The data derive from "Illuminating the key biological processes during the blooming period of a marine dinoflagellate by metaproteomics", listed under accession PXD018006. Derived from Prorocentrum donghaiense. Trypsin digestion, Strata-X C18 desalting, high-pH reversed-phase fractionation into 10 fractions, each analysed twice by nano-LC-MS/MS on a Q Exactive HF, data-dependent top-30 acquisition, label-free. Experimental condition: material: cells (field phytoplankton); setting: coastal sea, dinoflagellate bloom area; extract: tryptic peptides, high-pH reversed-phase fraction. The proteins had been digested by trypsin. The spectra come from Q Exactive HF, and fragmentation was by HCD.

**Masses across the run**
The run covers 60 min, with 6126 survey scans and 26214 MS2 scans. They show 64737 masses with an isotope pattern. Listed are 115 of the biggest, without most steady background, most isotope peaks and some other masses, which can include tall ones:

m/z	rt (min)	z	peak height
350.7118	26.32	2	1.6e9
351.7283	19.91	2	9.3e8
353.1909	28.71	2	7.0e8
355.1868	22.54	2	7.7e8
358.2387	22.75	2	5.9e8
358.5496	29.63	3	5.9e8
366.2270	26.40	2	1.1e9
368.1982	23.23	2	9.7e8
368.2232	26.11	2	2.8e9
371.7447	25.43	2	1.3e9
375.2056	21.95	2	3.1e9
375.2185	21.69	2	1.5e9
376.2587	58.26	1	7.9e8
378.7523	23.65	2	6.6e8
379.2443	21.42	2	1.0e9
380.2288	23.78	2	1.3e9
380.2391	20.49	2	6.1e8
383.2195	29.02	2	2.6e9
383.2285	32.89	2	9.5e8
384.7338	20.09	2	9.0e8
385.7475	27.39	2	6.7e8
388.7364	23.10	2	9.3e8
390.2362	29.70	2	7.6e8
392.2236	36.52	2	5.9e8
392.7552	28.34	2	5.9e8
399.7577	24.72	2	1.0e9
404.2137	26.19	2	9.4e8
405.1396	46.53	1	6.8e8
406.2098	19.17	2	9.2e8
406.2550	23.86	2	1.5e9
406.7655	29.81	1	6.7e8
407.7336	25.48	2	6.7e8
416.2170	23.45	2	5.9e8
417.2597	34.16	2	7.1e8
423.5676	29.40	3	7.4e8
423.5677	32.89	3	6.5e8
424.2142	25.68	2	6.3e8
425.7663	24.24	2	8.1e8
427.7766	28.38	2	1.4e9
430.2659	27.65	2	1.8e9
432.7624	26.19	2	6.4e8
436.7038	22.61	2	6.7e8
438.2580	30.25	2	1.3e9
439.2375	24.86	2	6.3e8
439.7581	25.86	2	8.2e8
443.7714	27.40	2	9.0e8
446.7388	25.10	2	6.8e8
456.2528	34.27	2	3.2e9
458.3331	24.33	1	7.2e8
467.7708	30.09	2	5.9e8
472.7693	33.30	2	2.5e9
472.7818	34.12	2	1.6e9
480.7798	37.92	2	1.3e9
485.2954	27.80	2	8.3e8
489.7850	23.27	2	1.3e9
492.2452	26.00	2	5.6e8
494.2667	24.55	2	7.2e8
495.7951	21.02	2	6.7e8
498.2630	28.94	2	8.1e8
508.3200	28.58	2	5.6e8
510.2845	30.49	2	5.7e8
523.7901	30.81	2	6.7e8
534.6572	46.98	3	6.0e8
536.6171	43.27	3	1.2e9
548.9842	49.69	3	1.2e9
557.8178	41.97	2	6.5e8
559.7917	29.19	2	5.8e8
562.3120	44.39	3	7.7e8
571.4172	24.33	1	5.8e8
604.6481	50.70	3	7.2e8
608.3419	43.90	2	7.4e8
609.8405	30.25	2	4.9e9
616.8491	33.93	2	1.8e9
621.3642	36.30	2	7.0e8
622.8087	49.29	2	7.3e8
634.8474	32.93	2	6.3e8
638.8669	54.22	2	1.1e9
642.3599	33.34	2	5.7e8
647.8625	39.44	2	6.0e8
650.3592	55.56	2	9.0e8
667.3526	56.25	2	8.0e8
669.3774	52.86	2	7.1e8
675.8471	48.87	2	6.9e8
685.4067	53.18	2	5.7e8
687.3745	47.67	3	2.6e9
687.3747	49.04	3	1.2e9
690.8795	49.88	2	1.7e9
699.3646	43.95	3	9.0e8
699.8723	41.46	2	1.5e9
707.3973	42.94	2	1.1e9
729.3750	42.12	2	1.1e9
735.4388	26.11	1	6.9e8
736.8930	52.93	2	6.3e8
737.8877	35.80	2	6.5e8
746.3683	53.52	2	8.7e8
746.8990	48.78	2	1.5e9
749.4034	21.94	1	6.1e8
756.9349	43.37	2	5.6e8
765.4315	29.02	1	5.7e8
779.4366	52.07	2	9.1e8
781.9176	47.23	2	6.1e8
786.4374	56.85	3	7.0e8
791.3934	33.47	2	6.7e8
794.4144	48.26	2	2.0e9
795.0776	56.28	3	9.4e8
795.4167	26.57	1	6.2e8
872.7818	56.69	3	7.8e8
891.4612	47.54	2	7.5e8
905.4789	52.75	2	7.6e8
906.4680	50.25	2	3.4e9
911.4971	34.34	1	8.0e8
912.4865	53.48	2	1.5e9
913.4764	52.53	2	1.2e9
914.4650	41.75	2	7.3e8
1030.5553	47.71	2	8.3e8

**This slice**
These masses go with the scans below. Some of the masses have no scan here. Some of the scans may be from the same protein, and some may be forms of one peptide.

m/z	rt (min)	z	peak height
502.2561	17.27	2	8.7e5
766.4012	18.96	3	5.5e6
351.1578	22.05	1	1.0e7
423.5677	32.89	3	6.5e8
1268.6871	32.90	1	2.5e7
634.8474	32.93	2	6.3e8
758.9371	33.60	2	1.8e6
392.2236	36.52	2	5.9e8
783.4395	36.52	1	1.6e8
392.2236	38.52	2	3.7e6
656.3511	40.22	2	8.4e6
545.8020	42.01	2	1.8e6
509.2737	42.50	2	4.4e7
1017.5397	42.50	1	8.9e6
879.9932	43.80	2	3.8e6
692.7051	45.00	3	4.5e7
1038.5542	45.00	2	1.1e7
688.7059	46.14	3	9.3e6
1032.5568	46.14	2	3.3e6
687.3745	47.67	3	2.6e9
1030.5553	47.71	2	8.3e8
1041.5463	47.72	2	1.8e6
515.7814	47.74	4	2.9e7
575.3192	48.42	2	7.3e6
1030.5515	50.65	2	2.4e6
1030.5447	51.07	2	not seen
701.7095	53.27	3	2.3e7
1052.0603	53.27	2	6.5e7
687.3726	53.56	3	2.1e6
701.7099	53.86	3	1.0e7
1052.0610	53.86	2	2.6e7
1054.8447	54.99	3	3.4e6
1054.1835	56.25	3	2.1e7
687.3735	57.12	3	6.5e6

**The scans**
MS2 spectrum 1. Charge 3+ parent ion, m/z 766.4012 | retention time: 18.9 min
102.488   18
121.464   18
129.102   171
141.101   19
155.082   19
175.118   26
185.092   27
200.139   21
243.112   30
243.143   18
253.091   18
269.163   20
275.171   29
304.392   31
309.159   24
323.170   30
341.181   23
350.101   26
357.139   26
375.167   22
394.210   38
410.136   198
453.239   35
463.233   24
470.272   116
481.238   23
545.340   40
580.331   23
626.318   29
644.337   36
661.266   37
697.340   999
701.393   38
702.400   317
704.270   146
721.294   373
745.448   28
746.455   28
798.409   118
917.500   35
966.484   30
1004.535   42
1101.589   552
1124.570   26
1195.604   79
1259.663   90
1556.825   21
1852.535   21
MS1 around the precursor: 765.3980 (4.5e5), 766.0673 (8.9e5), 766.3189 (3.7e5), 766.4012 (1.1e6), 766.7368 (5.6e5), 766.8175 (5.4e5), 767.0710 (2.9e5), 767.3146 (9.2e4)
Sequence: KNQVSSPGPAASAPSGDSIGAAAKK picked at isotope +1 [0.99]
Annotation: y(12) (1101.59), y(1)-H2O (129.10), b(8) (798.41), b(4) (470.27), y(14) (1259.66), b(13) (1195.60), y(11) (1004.54), y(6) (545.34), internal-PGPAA (394.21), b(6) (644.34), y(10) (917.50), b(4)-NH3 (453.24), b(10) (966.48), internal-PGPA (323.17), b(6)-H2O (626.32), y(8) isotope (746.46), y(8) (745.45), b(12) (1124.57), internal-PSGD (357.14), internal-PGPAAS (481.24), b(2) (243.14)

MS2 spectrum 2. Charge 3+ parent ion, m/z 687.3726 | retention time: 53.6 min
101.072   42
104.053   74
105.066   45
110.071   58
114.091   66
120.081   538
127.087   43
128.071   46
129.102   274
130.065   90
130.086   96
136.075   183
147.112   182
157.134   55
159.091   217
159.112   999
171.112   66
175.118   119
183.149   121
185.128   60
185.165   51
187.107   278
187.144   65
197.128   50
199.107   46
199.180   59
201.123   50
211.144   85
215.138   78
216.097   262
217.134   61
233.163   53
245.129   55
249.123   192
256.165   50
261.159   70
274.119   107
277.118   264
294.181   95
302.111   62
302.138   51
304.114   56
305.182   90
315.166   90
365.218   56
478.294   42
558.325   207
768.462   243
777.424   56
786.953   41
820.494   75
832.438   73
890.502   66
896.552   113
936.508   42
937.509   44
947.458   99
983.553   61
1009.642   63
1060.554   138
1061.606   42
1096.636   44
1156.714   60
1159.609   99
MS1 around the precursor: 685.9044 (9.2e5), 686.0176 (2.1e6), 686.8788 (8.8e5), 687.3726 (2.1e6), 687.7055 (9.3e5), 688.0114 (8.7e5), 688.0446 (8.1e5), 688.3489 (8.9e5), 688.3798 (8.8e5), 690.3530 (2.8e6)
Sequence: SVDWTSDIFIKPLPGVSAK [0.99]
Annotation: a(2) (159.11), F immonium (120.08), b(2) (187.11), y(1)-H2O (129.10), y(8) (768.46), W immonium (159.09), y(6) (558.33), y(1) (147.11), internal-PL-CO (183.15), y(9) (896.55), internal-DW-CO (274.12), y(1)-NH3 (130.09), y(3) (305.18), internal-GVSA (315.17), internal-PL (211.14), internal-IF (261.16), y(10) (1009.64), internal-DW (302.11), y(11) (1156.71), internal-PLPG (365.22), internal-TSD (304.11), internal-IF-CO (233.16), b(3) (302.14), y(2)-NH3 (201.12), y(17)^2+ (937.51), y(15)^2+ (786.95)

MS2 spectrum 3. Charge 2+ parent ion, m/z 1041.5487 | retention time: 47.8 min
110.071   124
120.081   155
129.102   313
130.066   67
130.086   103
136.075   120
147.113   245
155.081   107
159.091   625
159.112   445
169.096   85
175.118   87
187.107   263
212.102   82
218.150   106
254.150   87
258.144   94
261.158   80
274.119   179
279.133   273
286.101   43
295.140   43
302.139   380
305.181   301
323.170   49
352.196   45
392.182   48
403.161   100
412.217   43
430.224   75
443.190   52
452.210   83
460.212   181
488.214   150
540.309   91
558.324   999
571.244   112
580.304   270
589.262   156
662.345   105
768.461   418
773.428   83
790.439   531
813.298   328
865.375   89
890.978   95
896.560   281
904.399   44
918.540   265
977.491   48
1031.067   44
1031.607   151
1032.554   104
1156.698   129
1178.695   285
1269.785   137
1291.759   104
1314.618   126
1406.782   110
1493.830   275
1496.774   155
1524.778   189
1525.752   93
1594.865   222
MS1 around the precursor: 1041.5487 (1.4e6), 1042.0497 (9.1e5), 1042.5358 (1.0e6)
Compared with scan 2, this peptide measures about 21.99 Da heavier. Shared peaks include that scan's b(2), b(3), y(1), y(3), y(6), y(8), y(9) and y(11).
Sequence: SVDWTSDIFIKPLPGVSAK, carrying a sodium ion in place of a proton (+21.982 Da) at an undetermined site [0.90]
Annotation: y(6) (558.32), W immonium (159.09), a(2) (159.11), y(8) (768.46), b(3) (302.14), b(7) (813.30), y(1)-H2O (129.10), y(3) (305.18), y(9) (896.56), y(14) (1493.83), b(2) (187.11), y(1) (147.11), y(15) (1594.87), b(13) (1524.78), b(5) (589.26), F immonium (120.08), a(13) (1496.77), b(4) (488.21), y(12) (1269.79), y(11) (1156.70), b(11) (1314.62), b(5)-H2O (571.24), y(13) (1406.78), internal-PG (155.08), y(2) (218.15), prec-H2O^2+ (1032.55), y(1)-NH3 (130.09), internal-DWT (403.16), y(16)^2+ (890.98), internal-VSA (258.14), y(6)-H2O (540.31), internal-PGV (254.15), b(2)-H2O (169.10), internal-IF (261.16), internal-PGVSA (412.22)

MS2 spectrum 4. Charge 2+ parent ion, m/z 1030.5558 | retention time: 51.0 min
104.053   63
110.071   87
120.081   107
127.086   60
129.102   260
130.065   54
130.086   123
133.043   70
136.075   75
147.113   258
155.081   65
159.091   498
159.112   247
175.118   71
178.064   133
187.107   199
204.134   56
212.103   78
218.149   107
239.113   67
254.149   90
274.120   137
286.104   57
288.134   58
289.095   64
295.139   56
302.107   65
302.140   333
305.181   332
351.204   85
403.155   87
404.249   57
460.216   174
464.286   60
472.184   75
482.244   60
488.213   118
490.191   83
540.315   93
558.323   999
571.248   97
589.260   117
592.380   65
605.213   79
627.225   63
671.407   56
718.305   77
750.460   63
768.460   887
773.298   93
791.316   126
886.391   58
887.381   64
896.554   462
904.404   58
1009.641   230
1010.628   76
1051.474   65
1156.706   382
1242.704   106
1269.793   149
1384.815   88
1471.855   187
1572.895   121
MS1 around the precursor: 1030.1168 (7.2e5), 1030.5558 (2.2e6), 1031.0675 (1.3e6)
The same neutral mass as scan 2, at another charge, but 3 min earlier. Recurring here: that scan's b(2), y(1), y(3), y(6), y(8), y(9), y(10) and y(11).
Sequence: SVDWTSDIFIKPLPGVSAK [0.99]
Annotation: y(6) (558.32), y(8) (768.46), W immonium (159.09), y(9) (896.55), y(11) (1156.71), y(3) (305.18), y(1)-H2O (129.10), y(1) (147.11), a(2) (159.11), y(10) (1009.64), b(2) (187.11), y(14) (1471.86), a(4) (460.22), y(12) (1269.79), b(7) (791.32), y(1)-NH3 (130.09), y(15) (1572.90), b(4) (488.21), b(5) (589.26), F immonium (120.08), y(2) (218.15), b(5)-H2O (571.25), y(6)-H2O (540.32), internal-PGV (254.15), y(13) (1384.82), internal-DWTS (490.19), internal-PG (155.08), b(9) (1051.47), internal-PLPGV (464.29), internal-PG-CO (127.09), internal-WT (288.13), b(8)-H2O (886.39), b(8) (904.40), y(4) (404.25), y(7) (671.41)

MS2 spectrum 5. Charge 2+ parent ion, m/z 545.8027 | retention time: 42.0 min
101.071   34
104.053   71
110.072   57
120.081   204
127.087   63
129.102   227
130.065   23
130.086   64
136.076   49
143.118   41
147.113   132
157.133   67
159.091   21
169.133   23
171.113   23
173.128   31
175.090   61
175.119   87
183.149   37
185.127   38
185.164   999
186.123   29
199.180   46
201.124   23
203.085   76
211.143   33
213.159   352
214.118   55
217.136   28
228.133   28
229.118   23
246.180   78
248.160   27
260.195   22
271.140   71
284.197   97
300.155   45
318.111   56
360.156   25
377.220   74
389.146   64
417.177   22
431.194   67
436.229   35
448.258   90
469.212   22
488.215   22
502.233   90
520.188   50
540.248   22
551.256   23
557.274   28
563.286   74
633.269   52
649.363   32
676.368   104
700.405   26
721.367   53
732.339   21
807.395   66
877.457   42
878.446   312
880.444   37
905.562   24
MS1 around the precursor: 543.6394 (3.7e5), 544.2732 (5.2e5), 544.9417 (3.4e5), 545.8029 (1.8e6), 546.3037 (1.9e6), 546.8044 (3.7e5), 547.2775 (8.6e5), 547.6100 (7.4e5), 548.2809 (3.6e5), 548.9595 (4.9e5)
Sequence: unknown

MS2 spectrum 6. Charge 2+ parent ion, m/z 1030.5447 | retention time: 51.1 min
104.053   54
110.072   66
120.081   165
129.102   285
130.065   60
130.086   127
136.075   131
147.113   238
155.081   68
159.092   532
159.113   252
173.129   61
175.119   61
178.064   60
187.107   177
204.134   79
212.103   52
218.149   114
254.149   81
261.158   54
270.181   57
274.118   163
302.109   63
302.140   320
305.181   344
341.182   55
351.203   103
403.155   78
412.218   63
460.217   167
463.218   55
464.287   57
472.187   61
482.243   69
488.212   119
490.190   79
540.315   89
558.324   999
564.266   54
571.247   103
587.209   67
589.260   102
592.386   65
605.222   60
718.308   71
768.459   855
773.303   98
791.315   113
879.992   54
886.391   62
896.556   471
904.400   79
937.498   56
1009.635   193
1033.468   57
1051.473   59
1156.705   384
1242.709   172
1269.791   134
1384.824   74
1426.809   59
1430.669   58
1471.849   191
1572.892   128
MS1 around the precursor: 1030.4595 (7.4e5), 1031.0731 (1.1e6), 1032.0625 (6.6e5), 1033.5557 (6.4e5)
The same neutral mass as scan 2, at another charge, but 2 min earlier. Recurring here: that scan's y(1), y(3), y(6), y(8), y(9), y(10), y(11) and y(17)^2+.
Sequence: SVDWTSDIFIKPLPGVSAK [0.90]
Annotation: y(6) (558.32), y(8) (768.46), W immonium (159.09), y(9) (896.56), y(11) (1156.71), y(3) (305.18), y(1)-H2O (129.10), a(2) (159.11), y(1) (147.11), y(10) (1009.64), y(14) (1471.85), b(2) (187.11), a(4) (460.22), F immonium (120.08), y(12) (1269.79), y(15) (1572.89), y(1)-NH3 (130.09), b(4) (488.21), y(2) (218.15), b(7) (791.32), b(5)-H2O (571.25), b(5) (589.26), b(7)-H2O (773.30), y(6)-H2O (540.32), internal-PGV (254.15), internal-DWTS (490.19), b(8) (904.40), y(13) (1384.82), internal-PG (155.08), internal-PGVSA (412.22), b(8)-H2O (886.39), b(9) (1051.47), internal-PLPGV (464.29), b(9)-H2O (1033.47), y(17)^2+ (937.50), internal-SDIF (463.22), internal-PGVS (341.18), internal-IF (261.16), y(16)^2+ (879.99)

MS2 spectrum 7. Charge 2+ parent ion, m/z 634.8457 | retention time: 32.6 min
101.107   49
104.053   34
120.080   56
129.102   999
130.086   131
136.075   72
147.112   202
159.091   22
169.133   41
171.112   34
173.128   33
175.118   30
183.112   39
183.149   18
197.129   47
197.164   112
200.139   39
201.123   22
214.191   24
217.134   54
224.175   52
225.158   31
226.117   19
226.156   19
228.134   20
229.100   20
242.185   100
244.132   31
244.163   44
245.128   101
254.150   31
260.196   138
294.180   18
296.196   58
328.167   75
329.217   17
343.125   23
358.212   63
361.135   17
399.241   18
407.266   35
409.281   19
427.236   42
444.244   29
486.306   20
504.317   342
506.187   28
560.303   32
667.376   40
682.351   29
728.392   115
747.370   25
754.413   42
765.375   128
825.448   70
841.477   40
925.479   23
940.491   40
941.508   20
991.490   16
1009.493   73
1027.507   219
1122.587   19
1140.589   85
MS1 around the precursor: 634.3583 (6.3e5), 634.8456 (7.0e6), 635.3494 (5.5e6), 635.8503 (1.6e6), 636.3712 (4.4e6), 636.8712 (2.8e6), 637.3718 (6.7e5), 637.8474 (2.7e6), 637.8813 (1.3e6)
Sequence: KLSDASYPFLK [0.99]
Annotation: y(1)-H2O (129.10), y(4) (504.32), y(9) (1027.51), y(1) (147.11), y(2) (260.20), y(1)-NH3 (130.09), b(7) (765.38), internal-PF (245.13), b(2) (242.19), y(10) (1140.59), b(9) (1009.49), Y immonium (136.08), y(7) (825.45), internal-PFL (358.21), F immonium (120.08), internal-PF-CO (217.13), b(2)-H2O (224.18), a(1) (101.11), y(6) (754.41), y(5) (667.38), internal-LS-H2O (183.11), y(3) (407.27), internal-LS-CO (173.13), b(2)-NH3 (225.16), b(4) (444.24), b(7)-H2O (747.37), a(2) (214.19), internal-LS (201.12), y(4)-H2O (486.31), b(10) (1122.59), b(3) (329.22), internal-SDAS (361.14), b(9)-H2O (991.49)

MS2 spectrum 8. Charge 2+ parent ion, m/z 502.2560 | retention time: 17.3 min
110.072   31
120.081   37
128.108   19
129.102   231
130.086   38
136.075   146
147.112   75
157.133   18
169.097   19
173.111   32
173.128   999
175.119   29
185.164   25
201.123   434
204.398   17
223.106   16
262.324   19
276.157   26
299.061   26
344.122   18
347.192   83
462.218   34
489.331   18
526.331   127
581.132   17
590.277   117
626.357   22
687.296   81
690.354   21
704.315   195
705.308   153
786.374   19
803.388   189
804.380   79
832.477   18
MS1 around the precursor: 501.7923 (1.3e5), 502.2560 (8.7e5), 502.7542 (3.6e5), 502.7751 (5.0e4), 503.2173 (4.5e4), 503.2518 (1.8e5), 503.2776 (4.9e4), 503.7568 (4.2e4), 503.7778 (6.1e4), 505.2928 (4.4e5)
Sequence: SLVNGADAEK [0.99]
Annotation: a(2) (173.13), b(2) (201.12), y(1)-H2O (129.10), y(7) (704.32), y(8) (803.39), y(6) (590.28), y(3) (347.19), y(7)-NH3 (687.30), y(1) (147.11), y(1)-NH3 (130.09), y(4) (462.22), y(2) (276.16)

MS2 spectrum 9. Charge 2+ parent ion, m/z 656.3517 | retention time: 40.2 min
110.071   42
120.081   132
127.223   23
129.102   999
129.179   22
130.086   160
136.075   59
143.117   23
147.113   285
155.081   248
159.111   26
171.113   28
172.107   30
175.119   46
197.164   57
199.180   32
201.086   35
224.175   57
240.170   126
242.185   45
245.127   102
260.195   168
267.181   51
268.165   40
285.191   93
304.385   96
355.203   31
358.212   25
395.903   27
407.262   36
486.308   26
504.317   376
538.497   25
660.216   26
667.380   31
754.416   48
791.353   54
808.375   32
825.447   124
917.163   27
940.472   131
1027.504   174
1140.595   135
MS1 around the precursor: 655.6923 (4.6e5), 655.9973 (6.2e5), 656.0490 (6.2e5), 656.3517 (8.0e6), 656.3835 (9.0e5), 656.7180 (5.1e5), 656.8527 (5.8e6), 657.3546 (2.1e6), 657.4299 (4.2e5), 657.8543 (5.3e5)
Against scan 7, the neutral mass is about 43.01 Da heavier. The peaks in common include scan 7's y(2), y(3), y(4), y(5), y(6), y(7), y(9) and y(10). Shifted by that mass: scan 7's b(2) to 285.19, b(7) to 808.38.
Sequence: [Carbamyl]-KLSDASYPFLK [0.90]
Annotation: y(1)-H2O (129.10), y(4) (504.32), y(1) (147.11), y(9) (1027.50), y(2) (260.20), y(1)-NH3 (130.09), y(10) (1140.60), F immonium (120.08), y(8) (940.47), y(7) (825.45), internal-PF (245.13), b(2) (285.19), Y immonium (136.08), b(7)-NH3 (791.35), b(2)-H2O (267.18), y(6) (754.42), y(2)-H2O (242.19), b(2)-NH3 (268.17), y(3) (407.26), b(7) (808.38), b(3)-NH3 (355.20), y(5) (667.38), b(1) (172.11), y(4)-H2O (486.31), internal-PFL (358.21)

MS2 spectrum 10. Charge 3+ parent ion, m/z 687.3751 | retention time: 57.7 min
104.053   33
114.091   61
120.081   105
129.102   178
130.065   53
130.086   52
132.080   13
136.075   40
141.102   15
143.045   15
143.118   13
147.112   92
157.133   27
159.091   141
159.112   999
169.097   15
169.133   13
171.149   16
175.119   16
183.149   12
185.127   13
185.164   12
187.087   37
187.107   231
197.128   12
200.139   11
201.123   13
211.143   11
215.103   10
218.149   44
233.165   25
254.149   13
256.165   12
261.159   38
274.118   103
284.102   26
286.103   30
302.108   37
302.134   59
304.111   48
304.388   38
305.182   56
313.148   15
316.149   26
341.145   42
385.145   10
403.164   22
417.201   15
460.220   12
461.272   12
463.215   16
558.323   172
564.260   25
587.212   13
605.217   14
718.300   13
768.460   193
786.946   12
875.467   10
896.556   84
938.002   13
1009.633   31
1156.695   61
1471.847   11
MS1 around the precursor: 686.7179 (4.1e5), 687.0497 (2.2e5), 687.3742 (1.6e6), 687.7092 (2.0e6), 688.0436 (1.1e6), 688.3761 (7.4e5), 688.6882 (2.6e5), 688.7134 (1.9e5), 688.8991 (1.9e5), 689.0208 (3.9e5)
The same neutral mass as scan 4, in a different charge state, but 7 min later. Shared peaks include that scan's y(2), y(3), y(6), y(8), y(9), y(10), y(11) and y(14).
Sequence: SVDWTSDIFIKPLPGVSAK [0.99]
Annotation: a(2) (159.11), b(2) (187.11), y(8) (768.46), y(1)-H2O (129.10), y(6) (558.32), W immonium (159.09), F immonium (120.08), y(1) (147.11), y(9) (896.56), y(11) (1156.70), b(3) (302.13), y(3) (305.18), y(1)-NH3 (130.09), internal-TSD (304.11), y(2) (218.15), internal-IF (261.16), y(10) (1009.63), internal-TSD-H2O (286.10), internal-SDI (316.15), internal-IF-CO (233.17), internal-SDIF (463.22), b(2)-H2O (169.10), y(2)-NH3 (201.12), internal-PGV (254.15), internal-PL-CO (183.15), y(5) (461.27), y(15)^2+ (786.95), y(14) (1471.85), y(2)-H2O (200.14), internal-PL (211.14), internal-VD (215.10)

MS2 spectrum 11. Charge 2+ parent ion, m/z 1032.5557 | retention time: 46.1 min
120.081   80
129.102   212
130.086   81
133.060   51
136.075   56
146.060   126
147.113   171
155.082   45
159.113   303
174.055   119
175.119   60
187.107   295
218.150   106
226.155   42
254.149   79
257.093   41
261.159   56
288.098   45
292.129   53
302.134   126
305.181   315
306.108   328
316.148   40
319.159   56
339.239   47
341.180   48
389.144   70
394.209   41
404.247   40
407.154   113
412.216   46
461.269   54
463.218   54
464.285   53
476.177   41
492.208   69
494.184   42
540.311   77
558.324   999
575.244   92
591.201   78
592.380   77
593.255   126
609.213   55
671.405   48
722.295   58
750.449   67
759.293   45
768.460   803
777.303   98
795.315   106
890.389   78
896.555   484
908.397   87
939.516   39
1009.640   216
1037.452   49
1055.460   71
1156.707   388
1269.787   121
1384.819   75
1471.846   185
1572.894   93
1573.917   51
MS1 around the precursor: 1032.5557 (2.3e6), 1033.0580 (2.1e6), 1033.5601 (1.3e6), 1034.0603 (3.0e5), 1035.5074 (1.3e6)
Relative to scan 10, this peptide measures about 3.99 Da heavier. The peaks in common include that scan's y(3), y(5), y(6), y(8), y(9), y(10), y(11) and y(14).
Sequence: SVDW[Trp->Kynurenin]TSDIFIKPLPGVSAK [0.90]
Annotation: y(6) (558.32), y(8) (768.46), y(9) (896.56), y(11) (1156.71), internal-DW[Trp->Kynurenin] (306.11), y(3) (305.18), a(2) (159.11), b(2) (187.11), y(10) (1009.64), y(1)-H2O (129.10), y(14) (1471.85), y(1) (147.11), b(5) (593.26), b(3) (302.13), y(12) (1269.79), internal-DW[Trp->Kynurenin]T (407.15), y(2) (218.15), b(7) (795.32), b(7)-H2O (777.30), y(15) (1572.89), b(5)-H2O (575.24), b(8) (908.40), y(1)-NH3 (130.09), F immonium (120.08), internal-PGV (254.15), b(8)-H2O (890.39), y(6)-H2O (540.31), y(13) (1384.82), b(9) (1055.46), internal-DW[Trp->Kynurenin]T-H2O (389.14), b(4) (492.21), y(8)-H2O (750.45), internal-IF (261.16), y(5) (461.27), internal-SDIF (463.22), internal-PLPGV (464.29), internal-W[Trp->Kynurenin]T (292.13), b(9)-H2O (1037.45), internal-PGVS (341.18), y(7) (671.41), internal-IKP (339.24), internal-PGVSA (412.22), internal-PG (155.08), internal-DW[Trp->Kynurenin]TS (494.18), internal-KP (226.16), y(4) (404.25), internal-SDI (316.15)

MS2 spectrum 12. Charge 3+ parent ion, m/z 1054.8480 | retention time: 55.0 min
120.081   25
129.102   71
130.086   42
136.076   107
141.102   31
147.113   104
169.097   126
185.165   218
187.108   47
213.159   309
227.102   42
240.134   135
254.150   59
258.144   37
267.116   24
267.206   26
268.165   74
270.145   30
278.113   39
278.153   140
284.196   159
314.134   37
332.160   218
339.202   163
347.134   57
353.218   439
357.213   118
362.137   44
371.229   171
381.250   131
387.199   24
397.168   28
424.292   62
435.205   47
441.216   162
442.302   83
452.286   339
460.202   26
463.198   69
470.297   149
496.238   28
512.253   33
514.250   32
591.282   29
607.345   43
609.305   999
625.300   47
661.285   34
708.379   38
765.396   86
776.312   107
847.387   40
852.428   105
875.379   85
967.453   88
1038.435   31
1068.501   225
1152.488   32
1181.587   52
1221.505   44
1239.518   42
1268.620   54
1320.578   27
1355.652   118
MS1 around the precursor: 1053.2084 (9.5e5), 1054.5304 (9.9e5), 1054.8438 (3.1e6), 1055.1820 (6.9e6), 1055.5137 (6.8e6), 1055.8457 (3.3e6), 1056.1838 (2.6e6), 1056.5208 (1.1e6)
Sequence: VIASVPESTVM[Oxidation]DVYNSVSSITDSGVPAYMK [0.99]
Annotation: y(5) (609.31), b(4)-H2O (353.22), b(5)-H2O (452.29), b(2) (213.16), y(10) (1068.50), internal-PAY (332.16), a(2) (185.17), b(4) (371.23), y(3) (441.22), b(3) (284.20), b(5) (470.30), y(2) (278.15), internal-ASV-H2O (240.13), internal-PA (169.10), y(13) (1355.65), Y immonium (136.08), y(8) (852.43), y(1) (147.11), y(9) (967.45), y(7) (765.40), a(5) (442.30), internal-VPA (268.17), y(1)-H2O (129.10), internal-PAYM (463.20), internal-GVP (254.15), y(12) (1268.62), y(11) (1181.59), internal-SV (187.11), internal-VM[Oxidation]D (362.14), y(1)-NH3 (130.09), internal-PE (227.10), internal-YN (278.11), y(6) (708.38), internal-PES (314.13), internal-ASV (258.14), internal-PESTVM[Oxidation] (661.29), y(4) (512.25), internal-PESTV (514.25), internal-PA-CO (141.10)

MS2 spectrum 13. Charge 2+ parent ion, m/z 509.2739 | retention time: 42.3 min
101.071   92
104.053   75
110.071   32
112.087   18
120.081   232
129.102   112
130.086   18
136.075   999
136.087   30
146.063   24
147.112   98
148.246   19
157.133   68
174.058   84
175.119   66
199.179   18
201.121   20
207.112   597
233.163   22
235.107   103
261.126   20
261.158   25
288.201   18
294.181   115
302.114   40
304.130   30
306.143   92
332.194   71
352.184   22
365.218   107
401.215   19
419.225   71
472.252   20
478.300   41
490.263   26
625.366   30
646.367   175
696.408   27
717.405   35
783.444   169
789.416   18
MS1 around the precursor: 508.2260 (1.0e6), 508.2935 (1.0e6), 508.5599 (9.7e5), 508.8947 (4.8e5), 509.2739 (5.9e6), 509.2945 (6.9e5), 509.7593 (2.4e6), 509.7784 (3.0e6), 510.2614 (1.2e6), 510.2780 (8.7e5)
Sequence: AYSAFLAFK [0.99]
Annotation: Y immonium (136.08), a(2) (207.11), F immonium (120.08), y(7) (783.44), y(2) (294.18), y(1)-H2O (129.10), y(3) (365.22), b(2) (235.11), y(1) (147.11), internal-SAF (306.14), internal-AFL (332.19), internal-SAFL (419.23), y(4) (478.30), y(5) (625.37), b(3)-H2O (304.13), y(6) (696.41), internal-FL (261.16), internal-FL-CO (233.16), y(1)-NH3 (130.09)

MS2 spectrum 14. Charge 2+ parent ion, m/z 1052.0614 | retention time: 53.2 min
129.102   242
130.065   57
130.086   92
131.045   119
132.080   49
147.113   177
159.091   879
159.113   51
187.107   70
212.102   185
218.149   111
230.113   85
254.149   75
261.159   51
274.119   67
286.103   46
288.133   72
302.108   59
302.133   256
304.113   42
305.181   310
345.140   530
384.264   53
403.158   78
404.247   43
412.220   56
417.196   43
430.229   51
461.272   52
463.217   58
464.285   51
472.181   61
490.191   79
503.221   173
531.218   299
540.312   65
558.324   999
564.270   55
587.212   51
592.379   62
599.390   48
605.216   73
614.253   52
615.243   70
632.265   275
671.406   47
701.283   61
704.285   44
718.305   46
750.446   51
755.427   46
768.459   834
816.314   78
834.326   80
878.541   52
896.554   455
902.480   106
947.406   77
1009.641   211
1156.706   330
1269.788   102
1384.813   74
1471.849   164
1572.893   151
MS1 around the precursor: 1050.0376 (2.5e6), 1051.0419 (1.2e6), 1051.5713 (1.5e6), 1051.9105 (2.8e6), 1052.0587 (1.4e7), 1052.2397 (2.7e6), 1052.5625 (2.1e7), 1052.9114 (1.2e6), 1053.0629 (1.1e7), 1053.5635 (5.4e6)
Relative to scan 10, the neutral mass is about 43.00 Da heavier. The peaks in common include scan 10's y(3), y(5), y(6), y(8), y(9), y(10), y(11) and y(14). Moved by the same mass: scan 10's b(2) to 230.11, b(3) to 345.14.
Sequence: [Carbamyl]-SVDWTSDIFIKPLPGVSAK [0.90]
Annotation: y(6) (558.32), W immonium (159.09), y(8) (768.46), b(3) (345.14), y(9) (896.55), y(11) (1156.71), y(3) (305.18), b(4) (531.22), b(5) (632.27), y(1)-H2O (129.10), y(10) (1009.64), b(2)-H2O (212.10), y(1) (147.11), a(4) (503.22), y(14) (1471.85), y(15) (1572.89), b(1) (131.05), y(2) (218.15), y(12) (1269.79), y(1)-NH3 (130.09), b(2) (230.11), b(7) (834.33), internal-DWTS (490.19), b(7)-H2O (816.31), internal-DWT (403.16), b(8) (947.41), internal-PGV (254.15), y(13) (1384.81), internal-WT (288.13), internal-VS (187.11), y(6)-H2O (540.31), b(6)-H2O (701.28), internal-SDIF (463.22), internal-PGVSA (412.22), b(5)-H2O (614.25), y(9)-H2O (878.54), y(5) (461.27), internal-IF (261.16), y(8)-H2O (750.45), internal-VS-CO (159.11), internal-PLPGV (464.29), y(7) (671.41), internal-TSD-H2O (286.10), internal-TSDI (417.20), y(4) (404.25), internal-TSD (304.11)

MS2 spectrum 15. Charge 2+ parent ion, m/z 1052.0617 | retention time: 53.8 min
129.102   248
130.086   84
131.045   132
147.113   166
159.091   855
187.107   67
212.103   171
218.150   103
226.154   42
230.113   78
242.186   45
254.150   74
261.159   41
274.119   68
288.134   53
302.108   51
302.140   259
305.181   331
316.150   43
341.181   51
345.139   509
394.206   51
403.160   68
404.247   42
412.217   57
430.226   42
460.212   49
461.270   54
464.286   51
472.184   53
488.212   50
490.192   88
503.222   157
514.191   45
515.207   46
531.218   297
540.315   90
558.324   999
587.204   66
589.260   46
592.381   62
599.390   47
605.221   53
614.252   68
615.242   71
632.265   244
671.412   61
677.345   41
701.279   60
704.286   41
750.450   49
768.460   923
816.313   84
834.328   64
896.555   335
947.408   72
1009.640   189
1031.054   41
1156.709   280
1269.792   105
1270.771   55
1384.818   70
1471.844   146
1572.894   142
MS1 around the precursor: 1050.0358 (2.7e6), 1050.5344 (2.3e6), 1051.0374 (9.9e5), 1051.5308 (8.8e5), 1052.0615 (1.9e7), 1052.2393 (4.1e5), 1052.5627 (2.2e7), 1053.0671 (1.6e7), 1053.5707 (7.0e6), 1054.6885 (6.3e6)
Same precursor as scan 14. The peaks in common include that scan's y(8), y(9), y(10), y(11), y(12), y(13), y(14) and y(15).
Sequence: [Carbamyl]-SVDWTSDIFIKPLPGVSAK [0.90]
Annotation: y(6) (558.32), y(8) (768.46), W immonium (159.09), b(3) (345.14), y(9) (896.56), y(3) (305.18), b(4) (531.22), y(11) (1156.71), y(1)-H2O (129.10), b(5) (632.27), y(10) (1009.64), b(2)-H2O (212.10), y(1) (147.11), a(4) (503.22), y(14) (1471.84), y(15) (1572.89), b(1) (131.05), y(12) (1269.79), y(2) (218.15), y(6)-H2O (540.32), internal-DWTS (490.19), y(1)-NH3 (130.09), b(7)-H2O (816.31), b(2) (230.11), internal-PGV (254.15), b(8) (947.41), y(13) (1384.82), b(5)-H2O (614.25), internal-DWT (403.16), internal-VS (187.11), b(7) (834.33), y(7) (671.41), internal-PGVSA (412.22), y(5) (461.27), internal-WT (288.13), internal-PLPGV (464.29), internal-PGVS (341.18), y(8)-H2O (750.45), internal-IK (242.19), internal-SDI (316.15), y(4) (404.25), internal-KP (226.15), internal-IF (261.16)

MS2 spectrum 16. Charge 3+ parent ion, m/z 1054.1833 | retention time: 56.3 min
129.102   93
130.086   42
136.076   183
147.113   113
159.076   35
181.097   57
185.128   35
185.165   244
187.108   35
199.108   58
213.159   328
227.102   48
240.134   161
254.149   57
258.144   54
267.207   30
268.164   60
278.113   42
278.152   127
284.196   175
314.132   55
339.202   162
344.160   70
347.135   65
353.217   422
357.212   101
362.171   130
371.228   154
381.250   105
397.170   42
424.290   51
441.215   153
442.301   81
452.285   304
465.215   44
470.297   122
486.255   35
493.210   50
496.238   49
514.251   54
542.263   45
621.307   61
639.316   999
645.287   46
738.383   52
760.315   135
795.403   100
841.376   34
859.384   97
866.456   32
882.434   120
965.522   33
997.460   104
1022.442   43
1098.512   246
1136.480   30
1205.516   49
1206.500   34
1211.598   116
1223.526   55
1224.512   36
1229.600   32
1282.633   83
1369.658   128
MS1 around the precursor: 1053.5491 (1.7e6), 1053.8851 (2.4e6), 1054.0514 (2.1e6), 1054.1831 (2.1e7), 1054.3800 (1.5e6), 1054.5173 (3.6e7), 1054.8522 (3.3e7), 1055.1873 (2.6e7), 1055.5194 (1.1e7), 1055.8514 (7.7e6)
Sequence: unassigned

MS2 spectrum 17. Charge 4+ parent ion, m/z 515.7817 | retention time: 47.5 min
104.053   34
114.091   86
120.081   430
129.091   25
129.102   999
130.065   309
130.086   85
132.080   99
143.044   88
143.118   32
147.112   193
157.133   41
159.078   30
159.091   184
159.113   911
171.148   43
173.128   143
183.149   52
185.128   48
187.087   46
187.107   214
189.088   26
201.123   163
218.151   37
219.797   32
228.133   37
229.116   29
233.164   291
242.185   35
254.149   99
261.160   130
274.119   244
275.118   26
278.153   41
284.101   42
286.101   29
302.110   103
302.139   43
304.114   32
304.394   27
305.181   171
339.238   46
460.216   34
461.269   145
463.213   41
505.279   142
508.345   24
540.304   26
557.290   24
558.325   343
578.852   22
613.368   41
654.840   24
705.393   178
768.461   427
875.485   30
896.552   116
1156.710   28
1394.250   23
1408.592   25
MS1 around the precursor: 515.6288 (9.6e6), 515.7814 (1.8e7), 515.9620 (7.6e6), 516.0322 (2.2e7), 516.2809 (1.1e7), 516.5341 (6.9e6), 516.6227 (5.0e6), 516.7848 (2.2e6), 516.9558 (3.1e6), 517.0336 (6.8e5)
The same neutral mass as scan 4, at another charge, but 4 min earlier. Shared peaks include that scan's b(2), y(1), y(2), y(3), y(6), y(8), y(9) and y(11).
Sequence: SVDWTSDIFIKPLPGVSAK [0.99]
Annotation: y(1)-H2O (129.10), a(2) (159.11), F immonium (120.08), y(8) (768.46), y(6) (558.33), internal-IF-CO (233.16), internal-DW-CO (274.12), b(2) (187.11), y(1) (147.11), W immonium (159.09), y(3) (305.18), y(2)-NH3 (201.12), y(5) (461.27), internal-IF (261.16), y(9) (896.55), internal-DW (302.11), internal-PGV (254.15), y(1)-NH3 (130.09), internal-IKP (339.24), b(3) (302.14), y(2) (218.15), internal-IK (242.19), internal-TSD (304.11), internal-TSD-H2O (286.10), internal-DI (229.12), y(11) (1156.71), y(6)-H2O (540.30), internal-TS (189.09), y(11)^2+ (578.85)

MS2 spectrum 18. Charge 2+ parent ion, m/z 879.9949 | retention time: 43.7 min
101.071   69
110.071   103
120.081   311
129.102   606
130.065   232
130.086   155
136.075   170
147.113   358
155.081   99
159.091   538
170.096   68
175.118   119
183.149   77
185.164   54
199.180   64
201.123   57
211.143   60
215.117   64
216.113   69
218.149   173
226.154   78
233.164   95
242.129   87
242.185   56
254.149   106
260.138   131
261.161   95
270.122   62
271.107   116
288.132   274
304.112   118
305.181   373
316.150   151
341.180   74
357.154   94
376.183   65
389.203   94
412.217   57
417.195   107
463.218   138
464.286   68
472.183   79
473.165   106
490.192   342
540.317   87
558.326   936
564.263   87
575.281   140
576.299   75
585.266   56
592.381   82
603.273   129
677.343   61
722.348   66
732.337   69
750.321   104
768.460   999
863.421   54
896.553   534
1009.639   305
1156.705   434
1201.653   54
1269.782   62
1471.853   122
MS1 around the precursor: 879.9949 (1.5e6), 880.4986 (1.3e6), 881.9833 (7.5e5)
Relative to scan 6, this peptide measures about 301.10 Da lighter. The peaks in common include scan 6's y(3), y(6), y(8), y(9), y(10), y(11), y(12) and y(14).
Sequence: WTSDIFIKPLPGVSAK [0.99]
Annotation: y(8) (768.46), y(6) (558.33), y(1)-H2O (129.10), W immonium (159.09), y(9) (896.55), y(11) (1156.71), y(3) (305.18), y(1) (147.11), b(4) (490.19), F immonium (120.08), y(10) (1009.64), b(2) (288.13), y(2) (218.15), y(1)-NH3 (130.09), internal-SDI (316.15), a(5) (575.28), internal-SDIF (463.22), a(2) (260.14), b(5) (603.27), y(14) (1471.85), internal-TSD (304.11), internal-TSDI (417.20), internal-PGV (254.15), internal-PG (155.08), internal-IF (261.16), internal-IF-CO (233.16), b(3)-H2O (357.15), y(6)-H2O (540.32), b(4)-H2O (472.18), internal-KP (226.15), internal-PL-CO (183.15), internal-PGVS (341.18), b(6)-H2O (732.34), internal-PLPGV (464.29), internal-DIF (376.18), b(2)-H2O (270.12), y(12) (1269.78), internal-PL (211.14), y(2)-NH3 (201.12), internal-PGVSA (412.22), internal-IK (242.19), b(5)-H2O (585.27), b(10) (1201.65), b(7) (863.42)

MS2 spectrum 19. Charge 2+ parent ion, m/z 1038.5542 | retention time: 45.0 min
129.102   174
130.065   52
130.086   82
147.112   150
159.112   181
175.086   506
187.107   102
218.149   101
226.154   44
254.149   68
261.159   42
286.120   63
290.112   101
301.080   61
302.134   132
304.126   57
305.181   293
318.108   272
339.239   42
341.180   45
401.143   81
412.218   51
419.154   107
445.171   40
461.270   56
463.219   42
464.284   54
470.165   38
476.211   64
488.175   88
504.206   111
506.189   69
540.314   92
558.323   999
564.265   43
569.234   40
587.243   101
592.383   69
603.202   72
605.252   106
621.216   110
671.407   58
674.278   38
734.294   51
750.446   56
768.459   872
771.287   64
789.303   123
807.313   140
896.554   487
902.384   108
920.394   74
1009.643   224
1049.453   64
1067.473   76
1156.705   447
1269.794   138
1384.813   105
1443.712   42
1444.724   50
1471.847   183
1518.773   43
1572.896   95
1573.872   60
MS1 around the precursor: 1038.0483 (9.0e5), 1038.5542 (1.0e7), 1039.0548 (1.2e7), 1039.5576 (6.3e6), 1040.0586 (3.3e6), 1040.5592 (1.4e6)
Compared with scan 10, the neutral mass is about 15.99 Da heavier. Recurring here: that scan's y(3), y(5), y(6), y(8), y(9), y(10), y(11) and y(14).
Sequence: SVDW[Oxidation]TSDIFIKPLPGVSAK [0.90]
Annotation: y(6) (558.32), y(8) (768.46), y(9) (896.55), y(11) (1156.71), y(3) (305.18), internal-DW[Oxidation] (318.11), y(10) (1009.64), y(14) (1471.85), a(2) (159.11), y(1)-H2O (129.10), y(1) (147.11), b(7) (807.31), y(12) (1269.79), b(3) (302.13), b(7)-H2O (789.30), b(4) (504.21), b(8)-H2O (902.38), internal-DW[Oxidation]T (419.15), b(5) (605.25), y(13) (1384.81), b(2) (187.11), b(5)-H2O (587.24), internal-DW[Oxidation]-CO (290.11), y(2) (218.15), y(15) (1572.90), y(6)-H2O (540.31), y(1)-NH3 (130.09), internal-DW[Oxidation]T-H2O (401.14), b(9) (1067.47), b(8) (920.39), internal-DW[Oxidation]TS (506.19), internal-PGV (254.15), b(9)-H2O (1049.45), a(4) (476.21), internal-W[Oxidation]T-H2O (286.12), y(7) (671.41), internal-W[Oxidation]T (304.13), y(8)-H2O (750.45), y(5) (461.27), internal-PLPGV (464.28), internal-PGVSA (412.22), internal-PGVS (341.18), internal-KP (226.15), b(13) (1518.77), internal-SDIF (463.22), internal-IKP (339.24), internal-IF (261.16), b(6)-H2O (674.28)

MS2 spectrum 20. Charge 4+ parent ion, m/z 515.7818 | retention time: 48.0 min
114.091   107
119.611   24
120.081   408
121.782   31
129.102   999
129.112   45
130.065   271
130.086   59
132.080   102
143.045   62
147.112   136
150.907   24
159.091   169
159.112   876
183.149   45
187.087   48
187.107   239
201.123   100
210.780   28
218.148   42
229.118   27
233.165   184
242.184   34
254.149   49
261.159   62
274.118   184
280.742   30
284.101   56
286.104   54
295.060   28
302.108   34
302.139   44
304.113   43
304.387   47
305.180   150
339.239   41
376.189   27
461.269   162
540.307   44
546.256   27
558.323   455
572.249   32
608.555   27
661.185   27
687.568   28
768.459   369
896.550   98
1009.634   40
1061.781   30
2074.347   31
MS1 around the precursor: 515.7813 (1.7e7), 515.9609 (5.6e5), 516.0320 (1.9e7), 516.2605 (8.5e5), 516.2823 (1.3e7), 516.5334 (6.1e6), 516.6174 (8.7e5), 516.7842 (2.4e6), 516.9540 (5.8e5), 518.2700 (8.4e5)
The same precursor as scan 17. The peaks in common include that scan's b(2), y(1), y(2), y(3), y(5), y(6), y(8) and y(9).
Sequence: SVDWTSDIFIKPLPGVSAK [0.99]
Annotation: y(1)-H2O (129.10), a(2) (159.11), y(6) (558.32), F immonium (120.08), y(8) (768.46), b(2) (187.11), internal-IF-CO (233.17), W immonium (159.09), y(5) (461.27), y(3) (305.18), y(1) (147.11), y(2)-NH3 (201.12), y(9) (896.55), internal-IF (261.16), y(1)-NH3 (130.09), internal-TSD-H2O (286.10), internal-PGV (254.15), y(6)-H2O (540.31), internal-TSD (304.11), y(2) (218.15), internal-IKP (339.24), y(10) (1009.63), internal-IK (242.18), internal-DI (229.12)

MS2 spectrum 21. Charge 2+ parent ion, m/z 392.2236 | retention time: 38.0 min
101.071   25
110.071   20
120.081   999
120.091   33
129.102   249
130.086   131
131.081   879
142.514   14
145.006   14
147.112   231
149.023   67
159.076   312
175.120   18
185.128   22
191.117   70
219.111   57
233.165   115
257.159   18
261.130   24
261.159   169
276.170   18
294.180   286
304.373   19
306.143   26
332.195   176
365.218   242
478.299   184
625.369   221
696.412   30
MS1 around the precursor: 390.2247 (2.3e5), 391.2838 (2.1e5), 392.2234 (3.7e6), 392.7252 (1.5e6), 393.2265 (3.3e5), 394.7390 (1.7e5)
Relative to scan 13, the neutral mass is about 234.10 Da lighter. Shared peaks include scan 13's y(1), y(2), y(3), y(4), y(5) and y(6).
Sequence: SAFLAFK [0.99]
Annotation: F immonium (120.08), a(2) (131.08), b(2) (159.08), y(2) (294.18), y(1)-H2O (129.10), y(3) (365.22), y(1) (147.11), y(5) (625.37), y(4) (478.30), internal-AFL (332.20), internal-FL (261.16), y(1)-NH3 (130.09), internal-FL-CO (233.17), internal-AF-CO (191.12), internal-AF (219.11), y(6) (696.41), b(3) (306.14), internal-LA (185.13), y(2)-H2O (276.17)

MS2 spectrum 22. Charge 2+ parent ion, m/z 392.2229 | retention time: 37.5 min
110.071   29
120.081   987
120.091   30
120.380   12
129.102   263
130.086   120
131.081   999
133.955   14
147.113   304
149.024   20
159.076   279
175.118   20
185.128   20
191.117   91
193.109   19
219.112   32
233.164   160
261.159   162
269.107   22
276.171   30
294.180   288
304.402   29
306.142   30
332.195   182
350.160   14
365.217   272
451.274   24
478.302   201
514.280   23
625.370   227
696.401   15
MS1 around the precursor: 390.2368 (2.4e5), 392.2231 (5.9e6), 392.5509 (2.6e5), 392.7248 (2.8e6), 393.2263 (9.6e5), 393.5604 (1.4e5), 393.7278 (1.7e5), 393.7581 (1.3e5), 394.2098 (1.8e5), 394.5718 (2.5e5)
Same precursor as scan 21. The peaks in common include that scan's b(2), b(3), y(1), y(2), y(3), y(4), y(5) and y(6).
Sequence: SAFLAFK [0.99]
Annotation: a(2) (131.08), F immonium (120.08), y(1) (147.11), y(2) (294.18), b(2) (159.08), y(3) (365.22), y(1)-H2O (129.10), y(5) (625.37), y(4) (478.30), internal-AFL (332.20), internal-FL (261.16), internal-FL-CO (233.16), y(1)-NH3 (130.09), internal-AF-CO (191.12), internal-AF (219.11), b(3) (306.14), y(2)-H2O (276.17), internal-LA (185.13), y(6) (696.40)

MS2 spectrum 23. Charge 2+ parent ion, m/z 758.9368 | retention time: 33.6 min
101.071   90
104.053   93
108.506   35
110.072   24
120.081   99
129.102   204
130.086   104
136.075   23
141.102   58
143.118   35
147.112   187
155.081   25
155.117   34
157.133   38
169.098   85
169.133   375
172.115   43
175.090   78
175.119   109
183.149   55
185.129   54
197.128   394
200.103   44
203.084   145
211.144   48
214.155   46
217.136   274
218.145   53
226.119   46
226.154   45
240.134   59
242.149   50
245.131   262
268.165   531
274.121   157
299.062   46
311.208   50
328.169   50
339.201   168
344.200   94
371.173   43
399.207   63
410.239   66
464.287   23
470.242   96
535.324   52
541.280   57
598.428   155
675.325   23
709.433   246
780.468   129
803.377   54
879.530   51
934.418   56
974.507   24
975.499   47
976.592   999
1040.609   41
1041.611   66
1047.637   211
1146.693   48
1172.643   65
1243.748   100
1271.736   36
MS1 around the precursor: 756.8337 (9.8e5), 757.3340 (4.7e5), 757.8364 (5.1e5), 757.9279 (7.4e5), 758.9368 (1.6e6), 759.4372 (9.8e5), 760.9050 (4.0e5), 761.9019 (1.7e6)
Sequence: MIVMGAQADPKLLK picked at isotope +2 [0.35]; else MIVMGAQ[Deamidated]ADPKLLK picked at isotope +1 [0.05]
Annotation under the best match: a(2) (217.14), b(2) (245.13), y(1)-H2O (129.10), y(1) (147.11), y(5) (598.43), y(1)-NH3 (130.09), b(3) (344.20), M immonium (104.05), Q immonium (101.07), y(10) isotope (1041.61), y(10) (1040.61)

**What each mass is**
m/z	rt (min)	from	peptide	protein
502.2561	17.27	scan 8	SLVNGADAEK	PCP
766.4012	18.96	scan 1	KNQVSSPGPAASAPSGDSIGAAAKK picked at isotope +1	PCP
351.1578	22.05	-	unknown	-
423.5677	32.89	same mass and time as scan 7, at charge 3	KLSDASYPFLK	PCP
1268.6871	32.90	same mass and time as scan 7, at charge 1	KLSDASYPFLK	PCP
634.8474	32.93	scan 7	KLSDASYPFLK	PCP
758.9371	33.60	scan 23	MIVMGAQADPKLLK picked at isotope +2 (only a guess)	PCP, if the peptide is right
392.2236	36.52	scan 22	SAFLAFK	PCP
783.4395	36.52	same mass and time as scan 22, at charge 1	SAFLAFK	PCP
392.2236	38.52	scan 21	SAFLAFK	PCP
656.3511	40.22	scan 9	[Carbamyl]-KLSDASYPFLK	PCP
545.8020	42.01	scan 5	unknown	-
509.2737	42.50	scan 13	AYSAFLAFK	PCP
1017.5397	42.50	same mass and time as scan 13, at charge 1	AYSAFLAFK	PCP
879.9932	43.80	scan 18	WTSDIFIKPLPGVSAK	PCP
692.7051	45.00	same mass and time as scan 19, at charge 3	SVDW[Oxidation]TSDIFIKPLPGVSAK	PCP
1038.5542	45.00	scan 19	SVDW[Oxidation]TSDIFIKPLPGVSAK	PCP
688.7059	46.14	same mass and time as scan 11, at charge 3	SVDW[Trp->Kynurenin]TSDIFIKPLPGVSAK	PCP
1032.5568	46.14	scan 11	SVDW[Trp->Kynurenin]TSDIFIKPLPGVSAK	PCP
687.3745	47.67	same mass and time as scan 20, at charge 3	SVDWTSDIFIKPLPGVSAK	PCP
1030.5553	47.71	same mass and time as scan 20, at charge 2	SVDWTSDIFIKPLPGVSAK	PCP
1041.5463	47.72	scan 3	SVDWTSDIFIKPLPGVSAK with a sodium ion in place of a proton (+21.982 Da); the site is not settled	PCP
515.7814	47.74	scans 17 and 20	SVDWTSDIFIKPLPGVSAK	PCP
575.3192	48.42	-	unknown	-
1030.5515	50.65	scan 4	SVDWTSDIFIKPLPGVSAK	PCP
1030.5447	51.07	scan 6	SVDWTSDIFIKPLPGVSAK	PCP
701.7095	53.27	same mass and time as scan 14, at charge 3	[Carbamyl]-SVDWTSDIFIKPLPGVSAK	PCP
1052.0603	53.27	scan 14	[Carbamyl]-SVDWTSDIFIKPLPGVSAK	PCP
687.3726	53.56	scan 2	SVDWTSDIFIKPLPGVSAK	PCP
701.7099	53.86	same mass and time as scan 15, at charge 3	[Carbamyl]-SVDWTSDIFIKPLPGVSAK	PCP
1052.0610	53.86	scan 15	[Carbamyl]-SVDWTSDIFIKPLPGVSAK	PCP
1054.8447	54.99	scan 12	VIASVPESTVM[Oxidation]DVYNSVSSITDSGVPAYMK	PCP
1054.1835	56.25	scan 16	unknown	-
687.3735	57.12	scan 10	SVDWTSDIFIKPLPGVSAK	PCP

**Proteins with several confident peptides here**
- Scans 1, 2, 3, 4, 6, 7, 8, 9, 10, 11, 12, 13, 14, 15, 17, 18, 19, 20, 21 and 22: 8 peptides of Peridinin-chlorophyll a-binding protein (PCP, A0A2U8YM09, Prorocentrum donghaiense). These scans cover residues 148-196 and 201-254 of its 365 residues. Scan 23 may belong here too.